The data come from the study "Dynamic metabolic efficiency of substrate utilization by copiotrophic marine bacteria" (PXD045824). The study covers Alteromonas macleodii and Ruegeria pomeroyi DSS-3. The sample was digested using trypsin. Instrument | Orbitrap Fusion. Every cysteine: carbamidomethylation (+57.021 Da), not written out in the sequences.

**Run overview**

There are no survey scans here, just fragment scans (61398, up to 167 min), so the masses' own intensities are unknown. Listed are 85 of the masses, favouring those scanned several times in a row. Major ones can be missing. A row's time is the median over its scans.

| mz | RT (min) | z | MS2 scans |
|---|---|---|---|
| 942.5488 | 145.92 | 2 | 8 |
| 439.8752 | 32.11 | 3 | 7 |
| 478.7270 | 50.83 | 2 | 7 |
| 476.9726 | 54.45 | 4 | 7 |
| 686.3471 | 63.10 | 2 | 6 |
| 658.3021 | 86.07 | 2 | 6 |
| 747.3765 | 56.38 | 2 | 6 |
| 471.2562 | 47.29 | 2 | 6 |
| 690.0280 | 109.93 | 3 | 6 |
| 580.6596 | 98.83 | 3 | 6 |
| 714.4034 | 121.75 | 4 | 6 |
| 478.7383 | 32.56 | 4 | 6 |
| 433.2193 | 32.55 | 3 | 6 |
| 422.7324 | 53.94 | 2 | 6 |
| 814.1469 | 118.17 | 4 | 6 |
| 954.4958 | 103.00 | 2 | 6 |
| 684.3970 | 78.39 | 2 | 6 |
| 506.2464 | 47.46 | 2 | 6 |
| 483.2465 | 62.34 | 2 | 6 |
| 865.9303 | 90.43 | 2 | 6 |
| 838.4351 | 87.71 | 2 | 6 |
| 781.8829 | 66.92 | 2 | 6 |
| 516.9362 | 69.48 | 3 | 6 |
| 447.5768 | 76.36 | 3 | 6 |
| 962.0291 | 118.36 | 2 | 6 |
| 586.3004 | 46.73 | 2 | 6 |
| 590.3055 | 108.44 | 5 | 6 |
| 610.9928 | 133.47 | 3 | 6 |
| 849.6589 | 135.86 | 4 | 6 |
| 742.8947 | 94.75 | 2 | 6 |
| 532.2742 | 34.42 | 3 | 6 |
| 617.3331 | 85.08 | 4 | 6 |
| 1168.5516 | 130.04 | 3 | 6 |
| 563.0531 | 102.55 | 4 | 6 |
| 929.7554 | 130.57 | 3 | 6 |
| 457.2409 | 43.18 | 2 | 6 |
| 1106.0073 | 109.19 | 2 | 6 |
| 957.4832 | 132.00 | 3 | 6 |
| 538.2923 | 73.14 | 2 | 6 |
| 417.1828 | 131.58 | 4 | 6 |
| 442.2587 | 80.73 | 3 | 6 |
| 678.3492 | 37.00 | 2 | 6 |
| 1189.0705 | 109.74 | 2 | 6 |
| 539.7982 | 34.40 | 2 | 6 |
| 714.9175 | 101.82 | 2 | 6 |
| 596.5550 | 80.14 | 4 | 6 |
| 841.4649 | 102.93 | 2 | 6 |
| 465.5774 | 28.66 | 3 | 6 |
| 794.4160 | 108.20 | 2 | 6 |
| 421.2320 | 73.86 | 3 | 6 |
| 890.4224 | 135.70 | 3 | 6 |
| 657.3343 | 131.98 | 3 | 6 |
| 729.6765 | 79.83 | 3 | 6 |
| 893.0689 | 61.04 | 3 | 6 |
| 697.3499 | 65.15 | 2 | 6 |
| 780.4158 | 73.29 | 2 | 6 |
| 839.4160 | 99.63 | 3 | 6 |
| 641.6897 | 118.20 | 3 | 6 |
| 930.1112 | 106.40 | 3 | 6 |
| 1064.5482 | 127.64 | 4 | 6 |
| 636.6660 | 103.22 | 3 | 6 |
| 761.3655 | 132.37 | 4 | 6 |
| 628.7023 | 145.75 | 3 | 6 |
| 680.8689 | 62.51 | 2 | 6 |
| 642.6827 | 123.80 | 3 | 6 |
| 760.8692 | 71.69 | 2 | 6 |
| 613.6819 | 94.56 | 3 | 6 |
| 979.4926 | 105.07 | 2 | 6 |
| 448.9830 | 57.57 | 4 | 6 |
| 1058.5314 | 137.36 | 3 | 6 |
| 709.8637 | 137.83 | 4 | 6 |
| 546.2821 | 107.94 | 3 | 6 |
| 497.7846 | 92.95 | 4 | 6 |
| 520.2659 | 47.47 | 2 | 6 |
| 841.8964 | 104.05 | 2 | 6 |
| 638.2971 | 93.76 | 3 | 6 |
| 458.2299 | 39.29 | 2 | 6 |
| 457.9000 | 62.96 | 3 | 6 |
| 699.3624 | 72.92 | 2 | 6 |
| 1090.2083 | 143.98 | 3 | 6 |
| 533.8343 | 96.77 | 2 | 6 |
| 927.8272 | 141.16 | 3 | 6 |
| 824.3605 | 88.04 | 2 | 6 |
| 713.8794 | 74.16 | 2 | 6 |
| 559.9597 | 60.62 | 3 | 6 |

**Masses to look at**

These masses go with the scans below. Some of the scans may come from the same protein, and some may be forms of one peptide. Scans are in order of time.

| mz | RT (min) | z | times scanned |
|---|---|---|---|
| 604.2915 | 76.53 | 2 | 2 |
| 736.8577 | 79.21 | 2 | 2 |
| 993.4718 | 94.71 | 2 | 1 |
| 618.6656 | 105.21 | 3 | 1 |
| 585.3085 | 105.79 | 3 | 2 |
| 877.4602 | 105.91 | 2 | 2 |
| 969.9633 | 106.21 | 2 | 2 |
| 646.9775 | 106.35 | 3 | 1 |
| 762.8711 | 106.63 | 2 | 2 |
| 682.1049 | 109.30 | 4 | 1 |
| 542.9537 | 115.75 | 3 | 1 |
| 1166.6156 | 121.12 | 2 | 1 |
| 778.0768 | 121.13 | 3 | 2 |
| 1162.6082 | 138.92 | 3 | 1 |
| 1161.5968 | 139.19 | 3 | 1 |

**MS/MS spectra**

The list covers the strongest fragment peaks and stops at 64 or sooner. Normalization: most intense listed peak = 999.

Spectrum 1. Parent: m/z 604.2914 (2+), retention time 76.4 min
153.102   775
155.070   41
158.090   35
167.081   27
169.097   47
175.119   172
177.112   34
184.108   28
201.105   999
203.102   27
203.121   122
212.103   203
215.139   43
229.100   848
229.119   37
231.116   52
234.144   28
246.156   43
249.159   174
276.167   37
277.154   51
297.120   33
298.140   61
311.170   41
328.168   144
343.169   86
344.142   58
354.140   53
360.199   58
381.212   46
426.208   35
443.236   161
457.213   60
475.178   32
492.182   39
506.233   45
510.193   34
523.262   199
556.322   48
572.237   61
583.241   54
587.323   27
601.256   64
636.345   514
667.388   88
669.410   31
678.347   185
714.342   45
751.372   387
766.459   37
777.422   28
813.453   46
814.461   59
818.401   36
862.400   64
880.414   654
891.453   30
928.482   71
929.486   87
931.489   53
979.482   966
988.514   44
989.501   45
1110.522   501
Likeliest peptide: PMVEDIYNAR (prob. 99%)
From: TRAP transporter, periplasmic protein (SPO1112, Q5LUE2)
Labelled peaks: 175.119 is y1+, 246.156 is y2+, 360.199 is y3+, 523.262 is y4+, 636.345 is y5+, 751.372 is y6+, 880.414 is y7+, 979.482 is y8+, 1110.522 is y9+, 229.100 is b2+, 328.168 is b3+, 457.213 is b4+, 572.237 is b5+, 158.090 is y1-NH3+, 343.169 is y3-NH3+, 506.233 is y4-NH3+, 862.400 is y7-H2O+, 201.105 is a2+, 203.121 is int(MV-CO), 229.119 is int(VE), 231.116 is int(MV), 249.159 is int(IY-CO), 277.154 is int(IY), 344.142 is int(VED)

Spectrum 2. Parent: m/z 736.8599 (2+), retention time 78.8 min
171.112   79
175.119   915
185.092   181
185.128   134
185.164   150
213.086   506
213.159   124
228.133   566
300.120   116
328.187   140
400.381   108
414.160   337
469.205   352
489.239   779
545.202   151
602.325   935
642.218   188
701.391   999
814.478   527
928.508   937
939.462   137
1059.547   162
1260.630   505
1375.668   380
Likeliest peptide: PDSNMNLVLGQER (prob. 99%)
From: histidine kinase (regB, Q5LLQ5)
Labelled peaks: 175.119 is y1+, 489.239 is y4+, 602.325 is y5+, 701.391 is y6+, 814.478 is y7+, 928.508 is y8+, 1059.547 is y9+, 1260.630 is y11+, 1375.668 is y12+, 213.086 is b2+, 300.120 is b3+, 414.160 is b4+, 545.202 is b5+, 642.218 is b6-NH3+, 185.092 is a2+, 171.112 is int(LG), 185.164 is int(LV-CO), 213.159 is int(LV), 228.133 is int(NL)

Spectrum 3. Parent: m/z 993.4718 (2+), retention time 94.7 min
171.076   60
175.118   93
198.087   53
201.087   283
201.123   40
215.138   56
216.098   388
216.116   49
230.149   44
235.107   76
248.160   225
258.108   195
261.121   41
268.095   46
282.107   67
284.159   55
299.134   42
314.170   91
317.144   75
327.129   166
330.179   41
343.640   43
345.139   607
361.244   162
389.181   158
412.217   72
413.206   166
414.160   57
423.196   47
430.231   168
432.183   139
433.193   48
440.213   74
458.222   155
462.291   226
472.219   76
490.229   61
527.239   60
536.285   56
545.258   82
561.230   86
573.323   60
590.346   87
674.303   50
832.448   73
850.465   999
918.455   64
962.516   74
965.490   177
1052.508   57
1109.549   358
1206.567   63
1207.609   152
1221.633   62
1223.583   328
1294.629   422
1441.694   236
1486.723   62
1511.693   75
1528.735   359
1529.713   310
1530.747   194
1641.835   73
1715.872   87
Likeliest peptide: SGAELSFANGSDPYQTLTK (prob. 99%)
From: histidine kinase (regB, Q5LLQ5)
Labelled peaks: 248.160 is y2+, 361.244 is y3+, 462.291 is y4+, 590.346 is y5+, 850.465 is y7+, 965.490 is y8+, 1052.508 is y9+, 1109.549 is y10+, 1223.583 is y11+, 1294.629 is y12+, 1441.694 is y13+, 1528.735 is y14+, 1641.835 is y15+, 216.098 is b3+, 345.139 is b4+, 458.222 is b5+, 545.258 is b6+, 230.149 is y2-H2O+, 573.323 is y5-NH3+, 832.448 is y7-H2O+, 1206.567 is y11-NH3+, 1511.693 is y14-NH3+, 198.087 is b3-H2O+, 327.129 is b4-H2O+, 440.213 is b5-H2O+, 527.239 is b6-H2O+, 674.303 is b7-H2O+, 317.144 is a4+, 430.231 is a5+, 201.087 is int(AE), 201.123 is int(LS), 215.138 is int(TL), 235.107 is int(SF), 258.108 is int(GAE), 261.121 is int(PY), 314.170 is int(AEL), 389.181 is int(PYQ), 490.229 is int(PYQT)

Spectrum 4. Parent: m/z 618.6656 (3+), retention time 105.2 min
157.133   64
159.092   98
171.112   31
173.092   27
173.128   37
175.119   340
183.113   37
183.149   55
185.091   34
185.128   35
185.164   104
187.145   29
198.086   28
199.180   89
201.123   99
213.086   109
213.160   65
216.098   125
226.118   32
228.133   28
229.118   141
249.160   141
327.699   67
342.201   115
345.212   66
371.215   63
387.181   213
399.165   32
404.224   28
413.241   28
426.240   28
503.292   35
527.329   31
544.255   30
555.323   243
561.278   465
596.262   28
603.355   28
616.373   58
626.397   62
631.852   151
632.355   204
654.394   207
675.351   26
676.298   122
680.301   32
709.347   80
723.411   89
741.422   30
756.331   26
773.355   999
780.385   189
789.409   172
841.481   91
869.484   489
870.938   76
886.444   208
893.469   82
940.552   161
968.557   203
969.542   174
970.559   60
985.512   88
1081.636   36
Likeliest peptide: ARDVLVSQVLPDWAER (prob. 99%)
From: TRAP transporter, periplasmic protein (SPO1112, Q5LUE2)
Labelled peaks: 175.119 is y1+, 561.278 is y4+, 676.298 is y5+, 773.355 is y6+, 387.181 is y6++, 886.444 is y7+, 985.512 is y8+, 555.323 is b5+, 654.394 is b6+, 327.699 is b6++, 741.422 is b7+, 371.215 is b7++, 869.484 is b8+, 968.557 is b9+, 1081.636 is b10+, 544.255 is y4-NH3+, 756.331 is y6-NH3+, 723.411 is b7-H2O+, 426.240 is b8-H2O++, 527.329 is a5+, 626.397 is a6+, 841.481 is a8+, 940.552 is a9+, 185.091 is int(PD-CO), 185.164 is int(VL-CO), 198.086 is int(SQ-H2O), 213.086 is int(PD), 213.160 is int(VL), 216.098 is int(SQ), 228.133 is int(QV), 399.165 is int(PDW), 159.092 is imm(W)
Looks chimeric with: LDLIALEYER [z=2] - 229.118 is b2+, 342.201 is b3+, 596.262 is y4+, 709.347 is y5+, 780.385 is y6+, 893.469 is y7+

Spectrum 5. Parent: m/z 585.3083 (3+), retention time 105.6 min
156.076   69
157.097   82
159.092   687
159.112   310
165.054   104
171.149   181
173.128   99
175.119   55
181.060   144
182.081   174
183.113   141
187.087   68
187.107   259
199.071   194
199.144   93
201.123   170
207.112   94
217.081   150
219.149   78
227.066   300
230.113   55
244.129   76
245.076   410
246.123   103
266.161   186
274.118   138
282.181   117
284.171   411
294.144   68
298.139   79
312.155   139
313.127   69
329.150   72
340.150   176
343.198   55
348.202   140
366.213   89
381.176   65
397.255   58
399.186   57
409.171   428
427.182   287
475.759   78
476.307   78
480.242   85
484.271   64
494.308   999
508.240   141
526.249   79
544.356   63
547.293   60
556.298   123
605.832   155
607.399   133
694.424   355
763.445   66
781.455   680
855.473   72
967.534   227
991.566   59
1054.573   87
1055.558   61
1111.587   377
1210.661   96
Likeliest peptide: EDLSVVGSWSSLPLHK (prob. 99%)
From: TRAP transporter, periplasmic protein (SPO1112, Q5LUE2)
Labelled peaks: 284.171 is y2+, 397.255 is y3+, 494.308 is y4+, 694.424 is y6+, 781.455 is y7+, 967.534 is y8+, 484.271 is y8++, 1054.573 is y9+, 1111.587 is y10+, 556.298 is y10++, 1210.661 is y11+, 605.832 is y11++, 245.076 is b2+, 266.161 is y2-H2O+, 763.445 is y7-H2O+, 475.759 is y8-NH3++, 547.293 is y10-H2O++, 227.066 is b2-H2O+, 340.150 is b3-H2O+, 427.182 is b4-H2O+, 526.249 is b5-H2O+, 217.081 is a2+, 157.097 is int(VG), 159.112 is int(SV-CO), 171.149 is int(VV-CO), 173.128 is int(LS-CO), 183.113 is int(LS-H2O), 187.107 is int(SV), 199.144 is int(VV), 201.123 is int(LS), 244.129 is int(VGS), 246.123 is int(SW-CO), 274.118 is int(SW), 343.198 is int(SVVG), 348.202 is int(PLH), 159.092 is imm(W)

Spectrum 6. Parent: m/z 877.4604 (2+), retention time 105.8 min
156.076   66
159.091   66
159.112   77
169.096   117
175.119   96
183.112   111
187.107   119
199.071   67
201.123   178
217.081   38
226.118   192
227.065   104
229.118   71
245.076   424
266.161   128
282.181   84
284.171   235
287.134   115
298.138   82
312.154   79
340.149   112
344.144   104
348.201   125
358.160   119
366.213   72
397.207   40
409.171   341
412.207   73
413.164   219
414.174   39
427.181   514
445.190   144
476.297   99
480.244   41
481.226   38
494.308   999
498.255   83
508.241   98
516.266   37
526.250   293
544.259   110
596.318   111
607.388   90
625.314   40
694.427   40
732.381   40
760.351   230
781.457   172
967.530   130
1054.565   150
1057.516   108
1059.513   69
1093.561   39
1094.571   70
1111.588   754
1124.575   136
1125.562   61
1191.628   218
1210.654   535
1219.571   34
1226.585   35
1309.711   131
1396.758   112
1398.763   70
Same neutral mass as scan 5, in a different charge state and at about the same time. Recurring here: that scan's y2+, y4+, y6+, y7+, y8+, y9+, y10+ and y11+.
Likeliest peptide: EDLSVVGSWSSLPLHK (prob. 99%)
From: TRAP transporter, periplasmic protein (SPO1112, Q5LUE2)
Labelled peaks: 284.171 is y2+, 494.308 is y4+, 607.388 is y5+, 694.427 is y6+, 781.457 is y7+, 967.530 is y8+, 1054.565 is y9+, 1111.588 is y10+, 1210.654 is y11+, 1309.711 is y12+, 1396.758 is y13+, 245.076 is b2+, 358.160 is b3+, 445.190 is b4+, 544.259 is b5+, 266.161 is y2-H2O+, 476.297 is y4-H2O+, 1094.571 is y10-NH3+, 227.065 is b2-H2O+, 340.149 is b3-H2O+, 427.181 is b4-H2O+, 526.250 is b5-H2O+, 625.314 is b6-H2O+, 217.081 is a2+, 516.266 is a5+, 159.112 is int(SV-CO), 169.096 is int(SV-H2O), 183.112 is int(LS-H2O), 187.107 is int(SV), 201.123 is int(LS), 229.118 is int(DL), 348.201 is int(PLH), 159.091 is imm(W)

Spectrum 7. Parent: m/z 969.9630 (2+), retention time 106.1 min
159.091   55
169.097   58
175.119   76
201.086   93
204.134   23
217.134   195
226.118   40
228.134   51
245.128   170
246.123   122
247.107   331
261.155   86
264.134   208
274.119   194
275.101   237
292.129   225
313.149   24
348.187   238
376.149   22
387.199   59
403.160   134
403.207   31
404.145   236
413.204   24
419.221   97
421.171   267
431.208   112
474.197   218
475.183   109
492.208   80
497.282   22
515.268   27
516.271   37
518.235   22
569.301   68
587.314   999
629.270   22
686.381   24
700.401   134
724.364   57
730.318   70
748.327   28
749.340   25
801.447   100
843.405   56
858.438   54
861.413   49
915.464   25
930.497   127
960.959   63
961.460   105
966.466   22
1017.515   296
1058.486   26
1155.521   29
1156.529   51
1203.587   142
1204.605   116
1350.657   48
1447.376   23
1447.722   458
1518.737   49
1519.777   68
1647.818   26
Likeliest peptide: QYEAPFWSETLPAASGGK (prob. 99%)
From: TRAP transporter, periplasmic protein (SPO1112, Q5LUE2)
Labelled peaks: 204.134 is y2+, 261.155 is y3+, 348.187 is y4+, 419.221 is y5+, 587.314 is y7+, 700.401 is y8+, 801.447 is y9+, 930.497 is y10+, 1017.515 is y11+, 1203.587 is y12+, 1350.657 is y13+, 1447.722 is y14+, 724.364 is y14++, 1518.737 is y15+, 1647.818 is y16+, 292.129 is b2+, 421.171 is b3+, 492.208 is b4+, 569.301 is y7-H2O+, 274.119 is b2-H2O+, 275.101 is b2-NH3+, 403.160 is b3-H2O+, 404.145 is b3-NH3+, 474.197 is b4-H2O+, 475.183 is b4-NH3+, 264.134 is a2+, 960.959 is parent-H2O++, 961.460 is parent-NH3++, 169.097 is int(AP), 201.086 is int(EA), 217.134 is int(PF-CO), 245.128 is int(PF), 431.208 is int(PFW), 518.235 is int(PFWS), 748.327 is int(PFWSET), 159.091 is imm(W)

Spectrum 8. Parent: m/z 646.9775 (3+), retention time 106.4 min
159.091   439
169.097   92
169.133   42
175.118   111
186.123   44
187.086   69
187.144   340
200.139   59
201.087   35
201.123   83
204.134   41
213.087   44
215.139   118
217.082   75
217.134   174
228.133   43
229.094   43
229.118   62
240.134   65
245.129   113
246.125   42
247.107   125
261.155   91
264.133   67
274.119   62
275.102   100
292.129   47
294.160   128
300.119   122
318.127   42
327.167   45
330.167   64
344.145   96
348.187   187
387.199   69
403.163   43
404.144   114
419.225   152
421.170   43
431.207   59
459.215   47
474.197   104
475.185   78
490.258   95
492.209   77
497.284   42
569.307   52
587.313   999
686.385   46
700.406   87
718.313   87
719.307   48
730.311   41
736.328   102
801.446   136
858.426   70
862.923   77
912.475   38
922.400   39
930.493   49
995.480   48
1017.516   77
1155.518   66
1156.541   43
The same neutral mass as scan 7, in a different charge state and at about the same time. The peaks in common include scan 7's y3+, y4+, y5+, y7+, y8+, y9+, y10+ and y11+.
Likeliest peptide: QYEAPFWSETLPAASGGK (prob. 99%)
From: TRAP transporter, periplasmic protein (SPO1112, Q5LUE2)
Labelled peaks: 204.134 is y2+, 261.155 is y3+, 348.187 is y4+, 419.225 is y5+, 490.258 is y6+, 587.313 is y7+, 294.160 is y7++, 700.406 is y8+, 801.446 is y9+, 930.493 is y10+, 1017.516 is y11+, 292.129 is b2+, 421.170 is b3+, 492.209 is b4+, 736.328 is b6+, 922.400 is b7+, 186.123 is y2-H2O+, 569.307 is y7-H2O+, 912.475 is y10-H2O+, 274.119 is b2-H2O+, 275.102 is b2-NH3+, 403.163 is b3-H2O+, 404.144 is b3-NH3+, 474.197 is b4-H2O+, 475.185 is b4-NH3+, 718.313 is b6-H2O+, 719.307 is b6-NH3+, 264.133 is a2+, 169.097 is int(AP), 201.087 is int(EA), 217.082 is int(SE), 217.134 is int(PF-CO), 240.134 is int(PAA), 245.129 is int(PF), 300.119 is int(SET-H2O), 318.127 is int(SET), 327.167 is int(PAAS), 431.207 is int(PFW), 159.091 is imm(W)
Looks chimeric with: TLDLDLICHGDSVLPDR [z=3] - 175.118 is y1+, 215.139 is b2+, 330.167 is b3+, 387.199 is y3+, 686.385 is y6+, 858.426 is y8+, 1155.518 is y10+

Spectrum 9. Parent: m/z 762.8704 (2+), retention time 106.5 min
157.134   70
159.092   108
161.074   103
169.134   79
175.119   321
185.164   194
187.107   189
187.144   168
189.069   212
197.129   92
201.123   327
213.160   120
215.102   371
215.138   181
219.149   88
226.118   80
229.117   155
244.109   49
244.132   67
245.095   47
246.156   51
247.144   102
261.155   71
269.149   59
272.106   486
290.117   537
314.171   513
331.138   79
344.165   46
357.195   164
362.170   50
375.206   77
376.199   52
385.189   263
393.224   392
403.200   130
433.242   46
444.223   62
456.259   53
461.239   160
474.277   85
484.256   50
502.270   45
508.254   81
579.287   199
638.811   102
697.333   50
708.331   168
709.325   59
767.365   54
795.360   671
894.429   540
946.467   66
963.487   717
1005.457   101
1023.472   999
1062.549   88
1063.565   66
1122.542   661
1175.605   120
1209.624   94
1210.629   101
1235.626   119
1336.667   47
Likeliest peptide: GMTLVEVSEADFAR (prob. 99%)
From: TRAP transporter, periplasmic protein (SPO1112, Q5LUE2)
Labelled peaks: 175.119 is y1+, 246.156 is y2+, 393.224 is y3+, 508.254 is y4+, 579.287 is y5+, 708.331 is y6+, 795.360 is y7+, 894.429 is y8+, 1023.472 is y9+, 1122.542 is y10+, 1235.626 is y11+, 1336.667 is y12+, 189.069 is b2+, 290.117 is b3+, 403.200 is b4+, 502.270 is b5+, 376.199 is y3-NH3+, 1005.457 is y9-H2O+, 272.106 is b3-H2O+, 385.189 is b4-H2O+, 484.256 is b5-H2O+, 161.074 is a2+, 375.206 is a4+, 474.277 is a5+, 185.164 is int(LV-CO), 187.107 is int(VS), 187.144 is int(TL-CO), 197.129 is int(TL-H2O), 201.123 is int(VE-CO), 213.160 is int(LV), 215.138 is int(TL), 229.117 is int(VE)

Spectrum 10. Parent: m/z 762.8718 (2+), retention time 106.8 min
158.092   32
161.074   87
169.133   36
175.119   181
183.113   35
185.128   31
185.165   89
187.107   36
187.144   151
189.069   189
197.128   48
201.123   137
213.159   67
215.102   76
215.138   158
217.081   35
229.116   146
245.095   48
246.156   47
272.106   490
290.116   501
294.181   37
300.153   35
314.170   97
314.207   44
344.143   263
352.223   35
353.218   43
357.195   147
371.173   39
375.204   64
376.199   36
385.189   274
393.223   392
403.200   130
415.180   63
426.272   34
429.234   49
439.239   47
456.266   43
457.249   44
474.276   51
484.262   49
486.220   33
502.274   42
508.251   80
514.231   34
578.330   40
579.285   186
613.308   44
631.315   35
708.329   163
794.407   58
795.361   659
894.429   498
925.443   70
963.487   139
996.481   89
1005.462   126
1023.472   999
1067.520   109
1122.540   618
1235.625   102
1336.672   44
Same precursor as scan 9 and at about the same time. The peaks in common include scan 9's y5+, y6+, y7+, y8+, y9+, y10+, y11+ and y12+.
Likeliest peptide: GMTLVEVSEADFAR (prob. 99%)
From: TRAP transporter, periplasmic protein (SPO1112, Q5LUE2)
Labelled peaks: 175.119 is y1+, 246.156 is y2+, 393.223 is y3+, 508.251 is y4+, 579.285 is y5+, 708.329 is y6+, 795.361 is y7+, 894.429 is y8+, 1023.472 is y9+, 1122.540 is y10+, 1235.625 is y11+, 1336.672 is y12+, 189.069 is b2+, 290.116 is b3+, 403.200 is b4+, 502.274 is b5+, 631.315 is b6+, 158.092 is y1-NH3+, 376.199 is y3-NH3+, 1005.462 is y9-H2O+, 272.106 is b3-H2O+, 385.189 is b4-H2O+, 484.262 is b5-H2O+, 161.074 is a2+, 375.204 is a4+, 474.276 is a5+, 185.165 is int(LV-CO), 187.107 is int(VS), 187.144 is int(TL-CO), 197.128 is int(TL-H2O), 213.159 is int(LV), 215.138 is int(TL), 217.081 is int(SE), 314.207 is int(TLV)
Looks chimeric with: LDDIAAMSEGNLFK [z=2] - 229.116 is b2+, 294.181 is y2+, 344.143 is b3+, 578.330 is y5+, 794.407 is y7+, 925.443 is y8+, 996.481 is y9+, 1067.520 is y10+

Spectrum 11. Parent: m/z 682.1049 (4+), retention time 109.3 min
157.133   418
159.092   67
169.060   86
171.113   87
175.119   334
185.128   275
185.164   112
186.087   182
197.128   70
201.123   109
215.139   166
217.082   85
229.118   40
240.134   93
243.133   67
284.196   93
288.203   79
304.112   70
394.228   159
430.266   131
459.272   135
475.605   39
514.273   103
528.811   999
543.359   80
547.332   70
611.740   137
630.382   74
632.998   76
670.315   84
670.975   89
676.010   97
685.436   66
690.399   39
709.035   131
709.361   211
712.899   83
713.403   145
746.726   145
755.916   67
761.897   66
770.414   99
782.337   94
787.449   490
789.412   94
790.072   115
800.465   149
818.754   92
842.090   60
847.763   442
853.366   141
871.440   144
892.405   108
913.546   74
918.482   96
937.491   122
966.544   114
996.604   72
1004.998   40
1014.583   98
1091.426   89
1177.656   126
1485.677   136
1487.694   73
Likeliest peptide: LASSELVEELDDRPDLREDAALIR (prob. 99%)
From: histidine kinase (regB, Q5LLQ5)
Labelled peaks: 175.119 is y1+, 288.203 is y2+, 543.359 is y5+, 528.811 is y9++, 712.899 is y12++, 475.605 is y12+++, 770.414 is y13++, 632.998 is y16+++, 676.010 is y17+++, 709.035 is y18+++, 746.726 is y19+++, 818.754 is y21+++, 847.763 is y22+++, 871.440 is y23+++, 185.128 is b2+, 761.897 is y13-NH3++, 1004.998 is y17-NH3++, 157.133 is a2+, 201.123 is int(VE-CO), 215.139 is int(EL-CO), 217.082 is int(SE), 229.118 is int(VE), 243.133 is int(EL), 304.112 is int(SSE)

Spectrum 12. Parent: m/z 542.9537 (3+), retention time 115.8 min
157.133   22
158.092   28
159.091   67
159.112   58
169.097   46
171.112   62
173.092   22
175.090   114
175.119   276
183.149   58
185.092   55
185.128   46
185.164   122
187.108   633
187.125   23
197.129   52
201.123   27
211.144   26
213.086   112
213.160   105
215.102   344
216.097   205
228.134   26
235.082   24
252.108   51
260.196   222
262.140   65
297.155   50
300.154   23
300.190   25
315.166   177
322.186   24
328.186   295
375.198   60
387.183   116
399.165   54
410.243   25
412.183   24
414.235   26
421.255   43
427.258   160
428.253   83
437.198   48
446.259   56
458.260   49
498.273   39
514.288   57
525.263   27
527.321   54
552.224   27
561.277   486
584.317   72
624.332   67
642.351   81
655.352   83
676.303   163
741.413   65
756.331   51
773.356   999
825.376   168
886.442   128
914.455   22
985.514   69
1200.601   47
Against scan 4, this peptide measures about 227.14 Da lighter. The peaks in common include scan 4's y1+, y4+, y5+, y6+, y6++, y7+ and y8+. Moved by the same mass: that scan's b5+ to 328.186 (b3+ here), b6+ to 427.258 (b4+ here), b7+ to 514.288 (b5+ here), b8+ to 642.351 (b6+ here), b9+ to 741.413 (b7+ here).
Likeliest peptide: DVLVSQVLPDWAER (prob. 99%)
From: TRAP transporter, periplasmic protein (SPO1112, Q5LUE2)
Labelled peaks: 175.119 is y1+, 375.198 is y3+, 561.277 is y4+, 676.303 is y5+, 773.356 is y6+, 387.183 is y6++, 886.442 is y7+, 985.514 is y8+, 1200.601 is y10+, 215.102 is b2+, 328.186 is b3+, 427.258 is b4+, 514.288 is b5+, 642.351 is b6+, 741.413 is b7+, 158.092 is y1-NH3+, 756.331 is y6-NH3+, 624.332 is b6-H2O+, 187.108 is a2+, 300.190 is a3+, 183.149 is int(LP-CO), 185.092 is int(PD-CO), 185.164 is int(VL-CO), 211.144 is int(LP), 213.086 is int(PD), 213.160 is int(VL), 216.097 is int(SQ), 228.134 is int(QV), 297.155 is int(VSQ-H2O), 315.166 is int(VSQ), 399.165 is int(PDW), 414.235 is int(VSQV), 428.253 is int(LVSQ), 159.091 is imm(W)

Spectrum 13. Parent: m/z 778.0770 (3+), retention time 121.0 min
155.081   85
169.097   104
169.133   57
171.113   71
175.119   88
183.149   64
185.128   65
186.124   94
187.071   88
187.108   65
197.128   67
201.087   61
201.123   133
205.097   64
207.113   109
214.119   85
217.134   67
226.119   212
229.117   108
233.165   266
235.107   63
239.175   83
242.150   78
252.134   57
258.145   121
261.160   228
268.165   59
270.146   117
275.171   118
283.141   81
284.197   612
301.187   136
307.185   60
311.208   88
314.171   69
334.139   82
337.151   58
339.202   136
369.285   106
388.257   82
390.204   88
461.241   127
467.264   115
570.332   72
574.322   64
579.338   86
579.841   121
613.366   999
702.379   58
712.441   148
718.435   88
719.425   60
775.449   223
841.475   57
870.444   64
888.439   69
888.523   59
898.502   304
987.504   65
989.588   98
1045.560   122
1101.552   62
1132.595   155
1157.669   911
Likeliest peptide: FLEALGAEGVNVSFGEVPGALQK (prob. 99%)
From: TRAP transporter, periplasmic protein (SPO1112, Q5LUE2)
Labelled peaks: 275.171 is y2+, 388.257 is y3+, 613.366 is y6+, 307.185 is y6++, 712.441 is y7+, 841.475 is y8+, 898.502 is y9+, 1045.560 is y10+, 1132.595 is y11+, 261.160 is b2+, 390.204 is b3+, 461.241 is b4+, 574.322 is b5+, 702.379 is b7+, 888.439 is b9+, 987.504 is b10+, 1101.552 is b11+, 258.145 is y2-NH3+, 870.444 is b9-H2O+, 233.165 is a2+, 226.119 is int(PGA), 242.150 is int(ALG), 314.171 is int(LEA), 334.139 is int(FGE), 339.202 is int(PGAL), 467.264 is int(PGALQ)

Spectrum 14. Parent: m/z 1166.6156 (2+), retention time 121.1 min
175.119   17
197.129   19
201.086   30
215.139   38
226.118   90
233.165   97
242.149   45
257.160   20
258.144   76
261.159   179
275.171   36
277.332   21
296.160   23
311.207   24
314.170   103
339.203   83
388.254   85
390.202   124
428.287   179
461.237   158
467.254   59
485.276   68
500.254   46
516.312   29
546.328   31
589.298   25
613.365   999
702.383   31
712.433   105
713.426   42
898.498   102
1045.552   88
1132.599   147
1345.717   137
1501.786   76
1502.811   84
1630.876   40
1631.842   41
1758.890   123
The same neutral mass as scan 13, in a different charge state and at about the same time. Recurring here: that scan's b4+, b7+, y2+, y3+, y6+, y7+, y9+ and y11+.
Likeliest peptide: FLEALGAEGVNVSFGEVPGALQK (prob. 99%)
From: TRAP transporter, periplasmic protein (SPO1112, Q5LUE2)
Labelled peaks: 275.171 is y2+, 388.254 is y3+, 516.312 is y5+, 613.365 is y6+, 712.433 is y7+, 898.498 is y9+, 1132.599 is y11+, 1345.717 is y13+, 1501.786 is y15+, 1758.890 is y18+, 261.159 is b2+, 390.202 is b3+, 461.237 is b4+, 702.383 is b7+, 257.160 is y2-H2O+, 258.144 is y2-NH3+, 233.165 is a2+, 197.129 is int(VP), 201.086 is int(EA), 226.118 is int(PGA), 242.149 is int(LQ), 296.160 is int(LEA-H2O), 314.170 is int(LEA), 339.203 is int(PGAL)

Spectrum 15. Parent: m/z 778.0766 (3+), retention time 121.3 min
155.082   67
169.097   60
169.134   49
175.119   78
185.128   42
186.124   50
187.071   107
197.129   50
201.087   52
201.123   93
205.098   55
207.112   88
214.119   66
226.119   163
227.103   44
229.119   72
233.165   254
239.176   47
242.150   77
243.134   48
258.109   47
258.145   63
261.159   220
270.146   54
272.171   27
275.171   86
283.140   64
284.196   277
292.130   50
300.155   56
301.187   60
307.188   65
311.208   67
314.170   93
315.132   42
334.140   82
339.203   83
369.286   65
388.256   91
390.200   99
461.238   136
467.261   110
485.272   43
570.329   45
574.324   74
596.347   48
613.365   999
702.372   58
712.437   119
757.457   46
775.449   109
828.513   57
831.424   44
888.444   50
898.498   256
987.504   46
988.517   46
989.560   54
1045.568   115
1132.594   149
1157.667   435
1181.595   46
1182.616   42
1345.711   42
The same precursor as scan 13 and at about the same time. Shared peaks include that scan's y2+, y3+, y6+, y6++, y7+, y9+, y10+ and y11+.
Likeliest peptide: FLEALGAEGVNVSFGEVPGALQK (prob. 99%)
From: TRAP transporter, periplasmic protein (SPO1112, Q5LUE2)
Labelled peaks: 275.171 is y2+, 388.256 is y3+, 613.365 is y6+, 307.188 is y6++, 712.437 is y7+, 898.498 is y9+, 1045.568 is y10+, 1132.594 is y11+, 1345.711 is y13+, 261.159 is b2+, 390.200 is b3+, 461.238 is b4+, 574.324 is b5+, 831.424 is b8+, 888.444 is b9+, 987.504 is b10+, 258.145 is y2-NH3+, 596.347 is y6-NH3+, 1182.616 is b12-H2O+, 233.165 is a2+, 155.082 is int(PG), 169.134 is int(VP-CO), 185.128 is int(AL), 186.124 is int(VN-CO), 187.071 is int(EG), 197.129 is int(VP), 201.087 is int(EA), 201.123 is int(EV-CO), 205.098 is int(FG), 214.119 is int(VN), 226.119 is int(PGA), 229.119 is int(EV), 242.150 is int(LQ), 243.134 is int(LE), 258.109 is int(GAE), 292.130 is int(SFG), 314.170 is int(LEA), 315.132 is int(GAEG), 334.140 is int(FGE), 339.203 is int(PGAL), 467.261 is int(PGALQ)

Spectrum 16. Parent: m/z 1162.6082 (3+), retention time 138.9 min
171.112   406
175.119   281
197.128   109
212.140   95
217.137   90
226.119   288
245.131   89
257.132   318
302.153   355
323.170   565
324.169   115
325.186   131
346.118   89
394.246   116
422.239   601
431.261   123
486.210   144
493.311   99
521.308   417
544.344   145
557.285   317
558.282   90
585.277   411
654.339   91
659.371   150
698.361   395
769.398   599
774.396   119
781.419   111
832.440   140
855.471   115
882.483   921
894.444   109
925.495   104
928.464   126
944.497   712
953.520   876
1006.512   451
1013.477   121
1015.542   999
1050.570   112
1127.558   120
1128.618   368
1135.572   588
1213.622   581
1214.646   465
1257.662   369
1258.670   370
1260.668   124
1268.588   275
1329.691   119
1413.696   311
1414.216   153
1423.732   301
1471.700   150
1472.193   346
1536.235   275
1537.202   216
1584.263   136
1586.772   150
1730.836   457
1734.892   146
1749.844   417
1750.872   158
Likeliest peptide: FNSHVLAIAPYPPQVVFCNAEIAGLDDLNGLK at M+3 (prob. 90%)
From: TRAP transporter, periplasmic protein (SPO1112, Q5LUE2)
Labelled peaks: 431.261 is y4+, 544.344 is y5+, 659.371 is y6+, 774.396 is y7+, 944.497 is y9+, 1015.542 is y10+, 1128.618 is y11+, 1257.662 is y12+, 1749.844 is y16+, 1135.572 is y21++, 486.210 is b4+, 585.277 is b5+, 698.361 is b6+, 769.398 is b7+, 882.483 is b8+, 953.520 is b9+, 1050.570 is b10+, 1213.622 is b11+, 557.285 is a5+, 171.112 is int(GL), 226.119 is int(PQ), 323.170 is int(PPQ), 325.186 is int(PQV), 346.118 is int(CNA), 422.239 is int(PPQV), 521.308 is int(PPQVV), 1258.670 is y12+ isotope

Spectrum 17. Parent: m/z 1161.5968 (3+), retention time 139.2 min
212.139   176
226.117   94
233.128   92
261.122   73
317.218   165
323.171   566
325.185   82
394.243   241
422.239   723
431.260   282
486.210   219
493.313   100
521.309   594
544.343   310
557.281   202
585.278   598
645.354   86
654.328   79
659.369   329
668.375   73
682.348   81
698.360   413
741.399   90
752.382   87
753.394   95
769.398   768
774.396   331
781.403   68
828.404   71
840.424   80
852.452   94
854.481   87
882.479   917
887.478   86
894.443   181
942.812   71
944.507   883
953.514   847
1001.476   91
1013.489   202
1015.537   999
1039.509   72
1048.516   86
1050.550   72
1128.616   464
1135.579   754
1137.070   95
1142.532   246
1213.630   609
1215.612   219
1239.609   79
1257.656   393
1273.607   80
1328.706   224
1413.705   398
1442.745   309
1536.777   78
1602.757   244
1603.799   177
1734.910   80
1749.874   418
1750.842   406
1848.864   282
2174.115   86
Likeliest peptide: FNSHVLAIAPYPPQVVFCNAEIAGLDDLNGLK (prob. 99%)
From: TRAP transporter, periplasmic protein (SPO1112, Q5LUE2)
Labelled peaks: 317.218 is y3+, 431.260 is y4+, 544.343 is y5+, 659.369 is y6+, 774.396 is y7+, 887.478 is y8+, 944.507 is y9+, 1015.537 is y10+, 1128.616 is y11+, 1257.656 is y12+, 1328.706 is y13+, 1442.745 is y14+, 1602.757 is y15+, 1135.579 is y21++, 486.210 is b4+, 585.278 is b5+, 698.360 is b6+, 769.398 is b7+, 882.479 is b8+, 953.514 is b9+, 1213.630 is b11+, 752.382 is b7-NH3+, 1603.799 is b30-NH3++, 557.281 is a5+, 741.399 is a7+, 854.481 is a8+, 226.117 is int(PQ), 233.128 is int(PY-CO), 261.122 is int(PY), 323.171 is int(PPQ), 325.185 is int(PQV), 422.239 is int(PPQV), 521.309 is int(PPQVV), 668.375 is int(PPQVVF)

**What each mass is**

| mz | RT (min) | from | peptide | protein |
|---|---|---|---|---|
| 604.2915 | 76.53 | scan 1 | PMVEDIYNAR | TRAP transporter, periplasmic protein (Q5LUE2) |
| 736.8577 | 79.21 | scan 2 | PDSNMNLVLGQER | regB |
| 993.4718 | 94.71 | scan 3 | SGAELSFANGSDPYQTLTK | regB |
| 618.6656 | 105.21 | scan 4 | ARDVLVSQVLPDWAER | TRAP transporter, periplasmic protein (Q5LUE2) |
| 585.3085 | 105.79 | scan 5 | EDLSVVGSWSSLPLHK | TRAP transporter, periplasmic protein (Q5LUE2) |
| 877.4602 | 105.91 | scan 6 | EDLSVVGSWSSLPLHK | TRAP transporter, periplasmic protein (Q5LUE2) |
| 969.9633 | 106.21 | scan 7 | QYEAPFWSETLPAASGGK | TRAP transporter, periplasmic protein (Q5LUE2) |
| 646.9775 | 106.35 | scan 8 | QYEAPFWSETLPAASGGK | TRAP transporter, periplasmic protein (Q5LUE2) |
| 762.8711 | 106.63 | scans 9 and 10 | GMTLVEVSEADFAR | TRAP transporter, periplasmic protein (Q5LUE2) |
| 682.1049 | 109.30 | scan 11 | LASSELVEELDDRPDLREDAALIR | regB |
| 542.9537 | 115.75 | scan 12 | DVLVSQVLPDWAER | TRAP transporter, periplasmic protein (Q5LUE2) |
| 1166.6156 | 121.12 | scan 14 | FLEALGAEGVNVSFGEVPGALQK | TRAP transporter, periplasmic protein (Q5LUE2) |
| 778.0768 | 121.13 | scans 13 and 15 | FLEALGAEGVNVSFGEVPGALQK | TRAP transporter, periplasmic protein (Q5LUE2) |
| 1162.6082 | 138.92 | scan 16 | FNSHVLAIAPYPPQVVFCNAEIAGLDDLNGLK at M+3 | TRAP transporter, periplasmic protein (Q5LUE2) |
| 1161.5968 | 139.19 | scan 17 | FNSHVLAIAPYPPQVVFCNAEIAGLDDLNGLK | TRAP transporter, periplasmic protein (Q5LUE2) |

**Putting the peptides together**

- Scans 1, 4, 5, 6, 7, 8, 9, 10, 12, 13, 14, 15, 16 and 17: 8 peptides of TRAP transporter, periplasmic protein (SPO1112, Q5LUE2). These scans cover residues 21-54, 122-163, 174-196 and 292-321 of its 345 residues.
- Scans 2, 3 and 11: 3 peptides of histidine kinase (regB, Q5LLQ5). These scans cover residues 2-14, 232-255 and 410-428 of its 465 residues.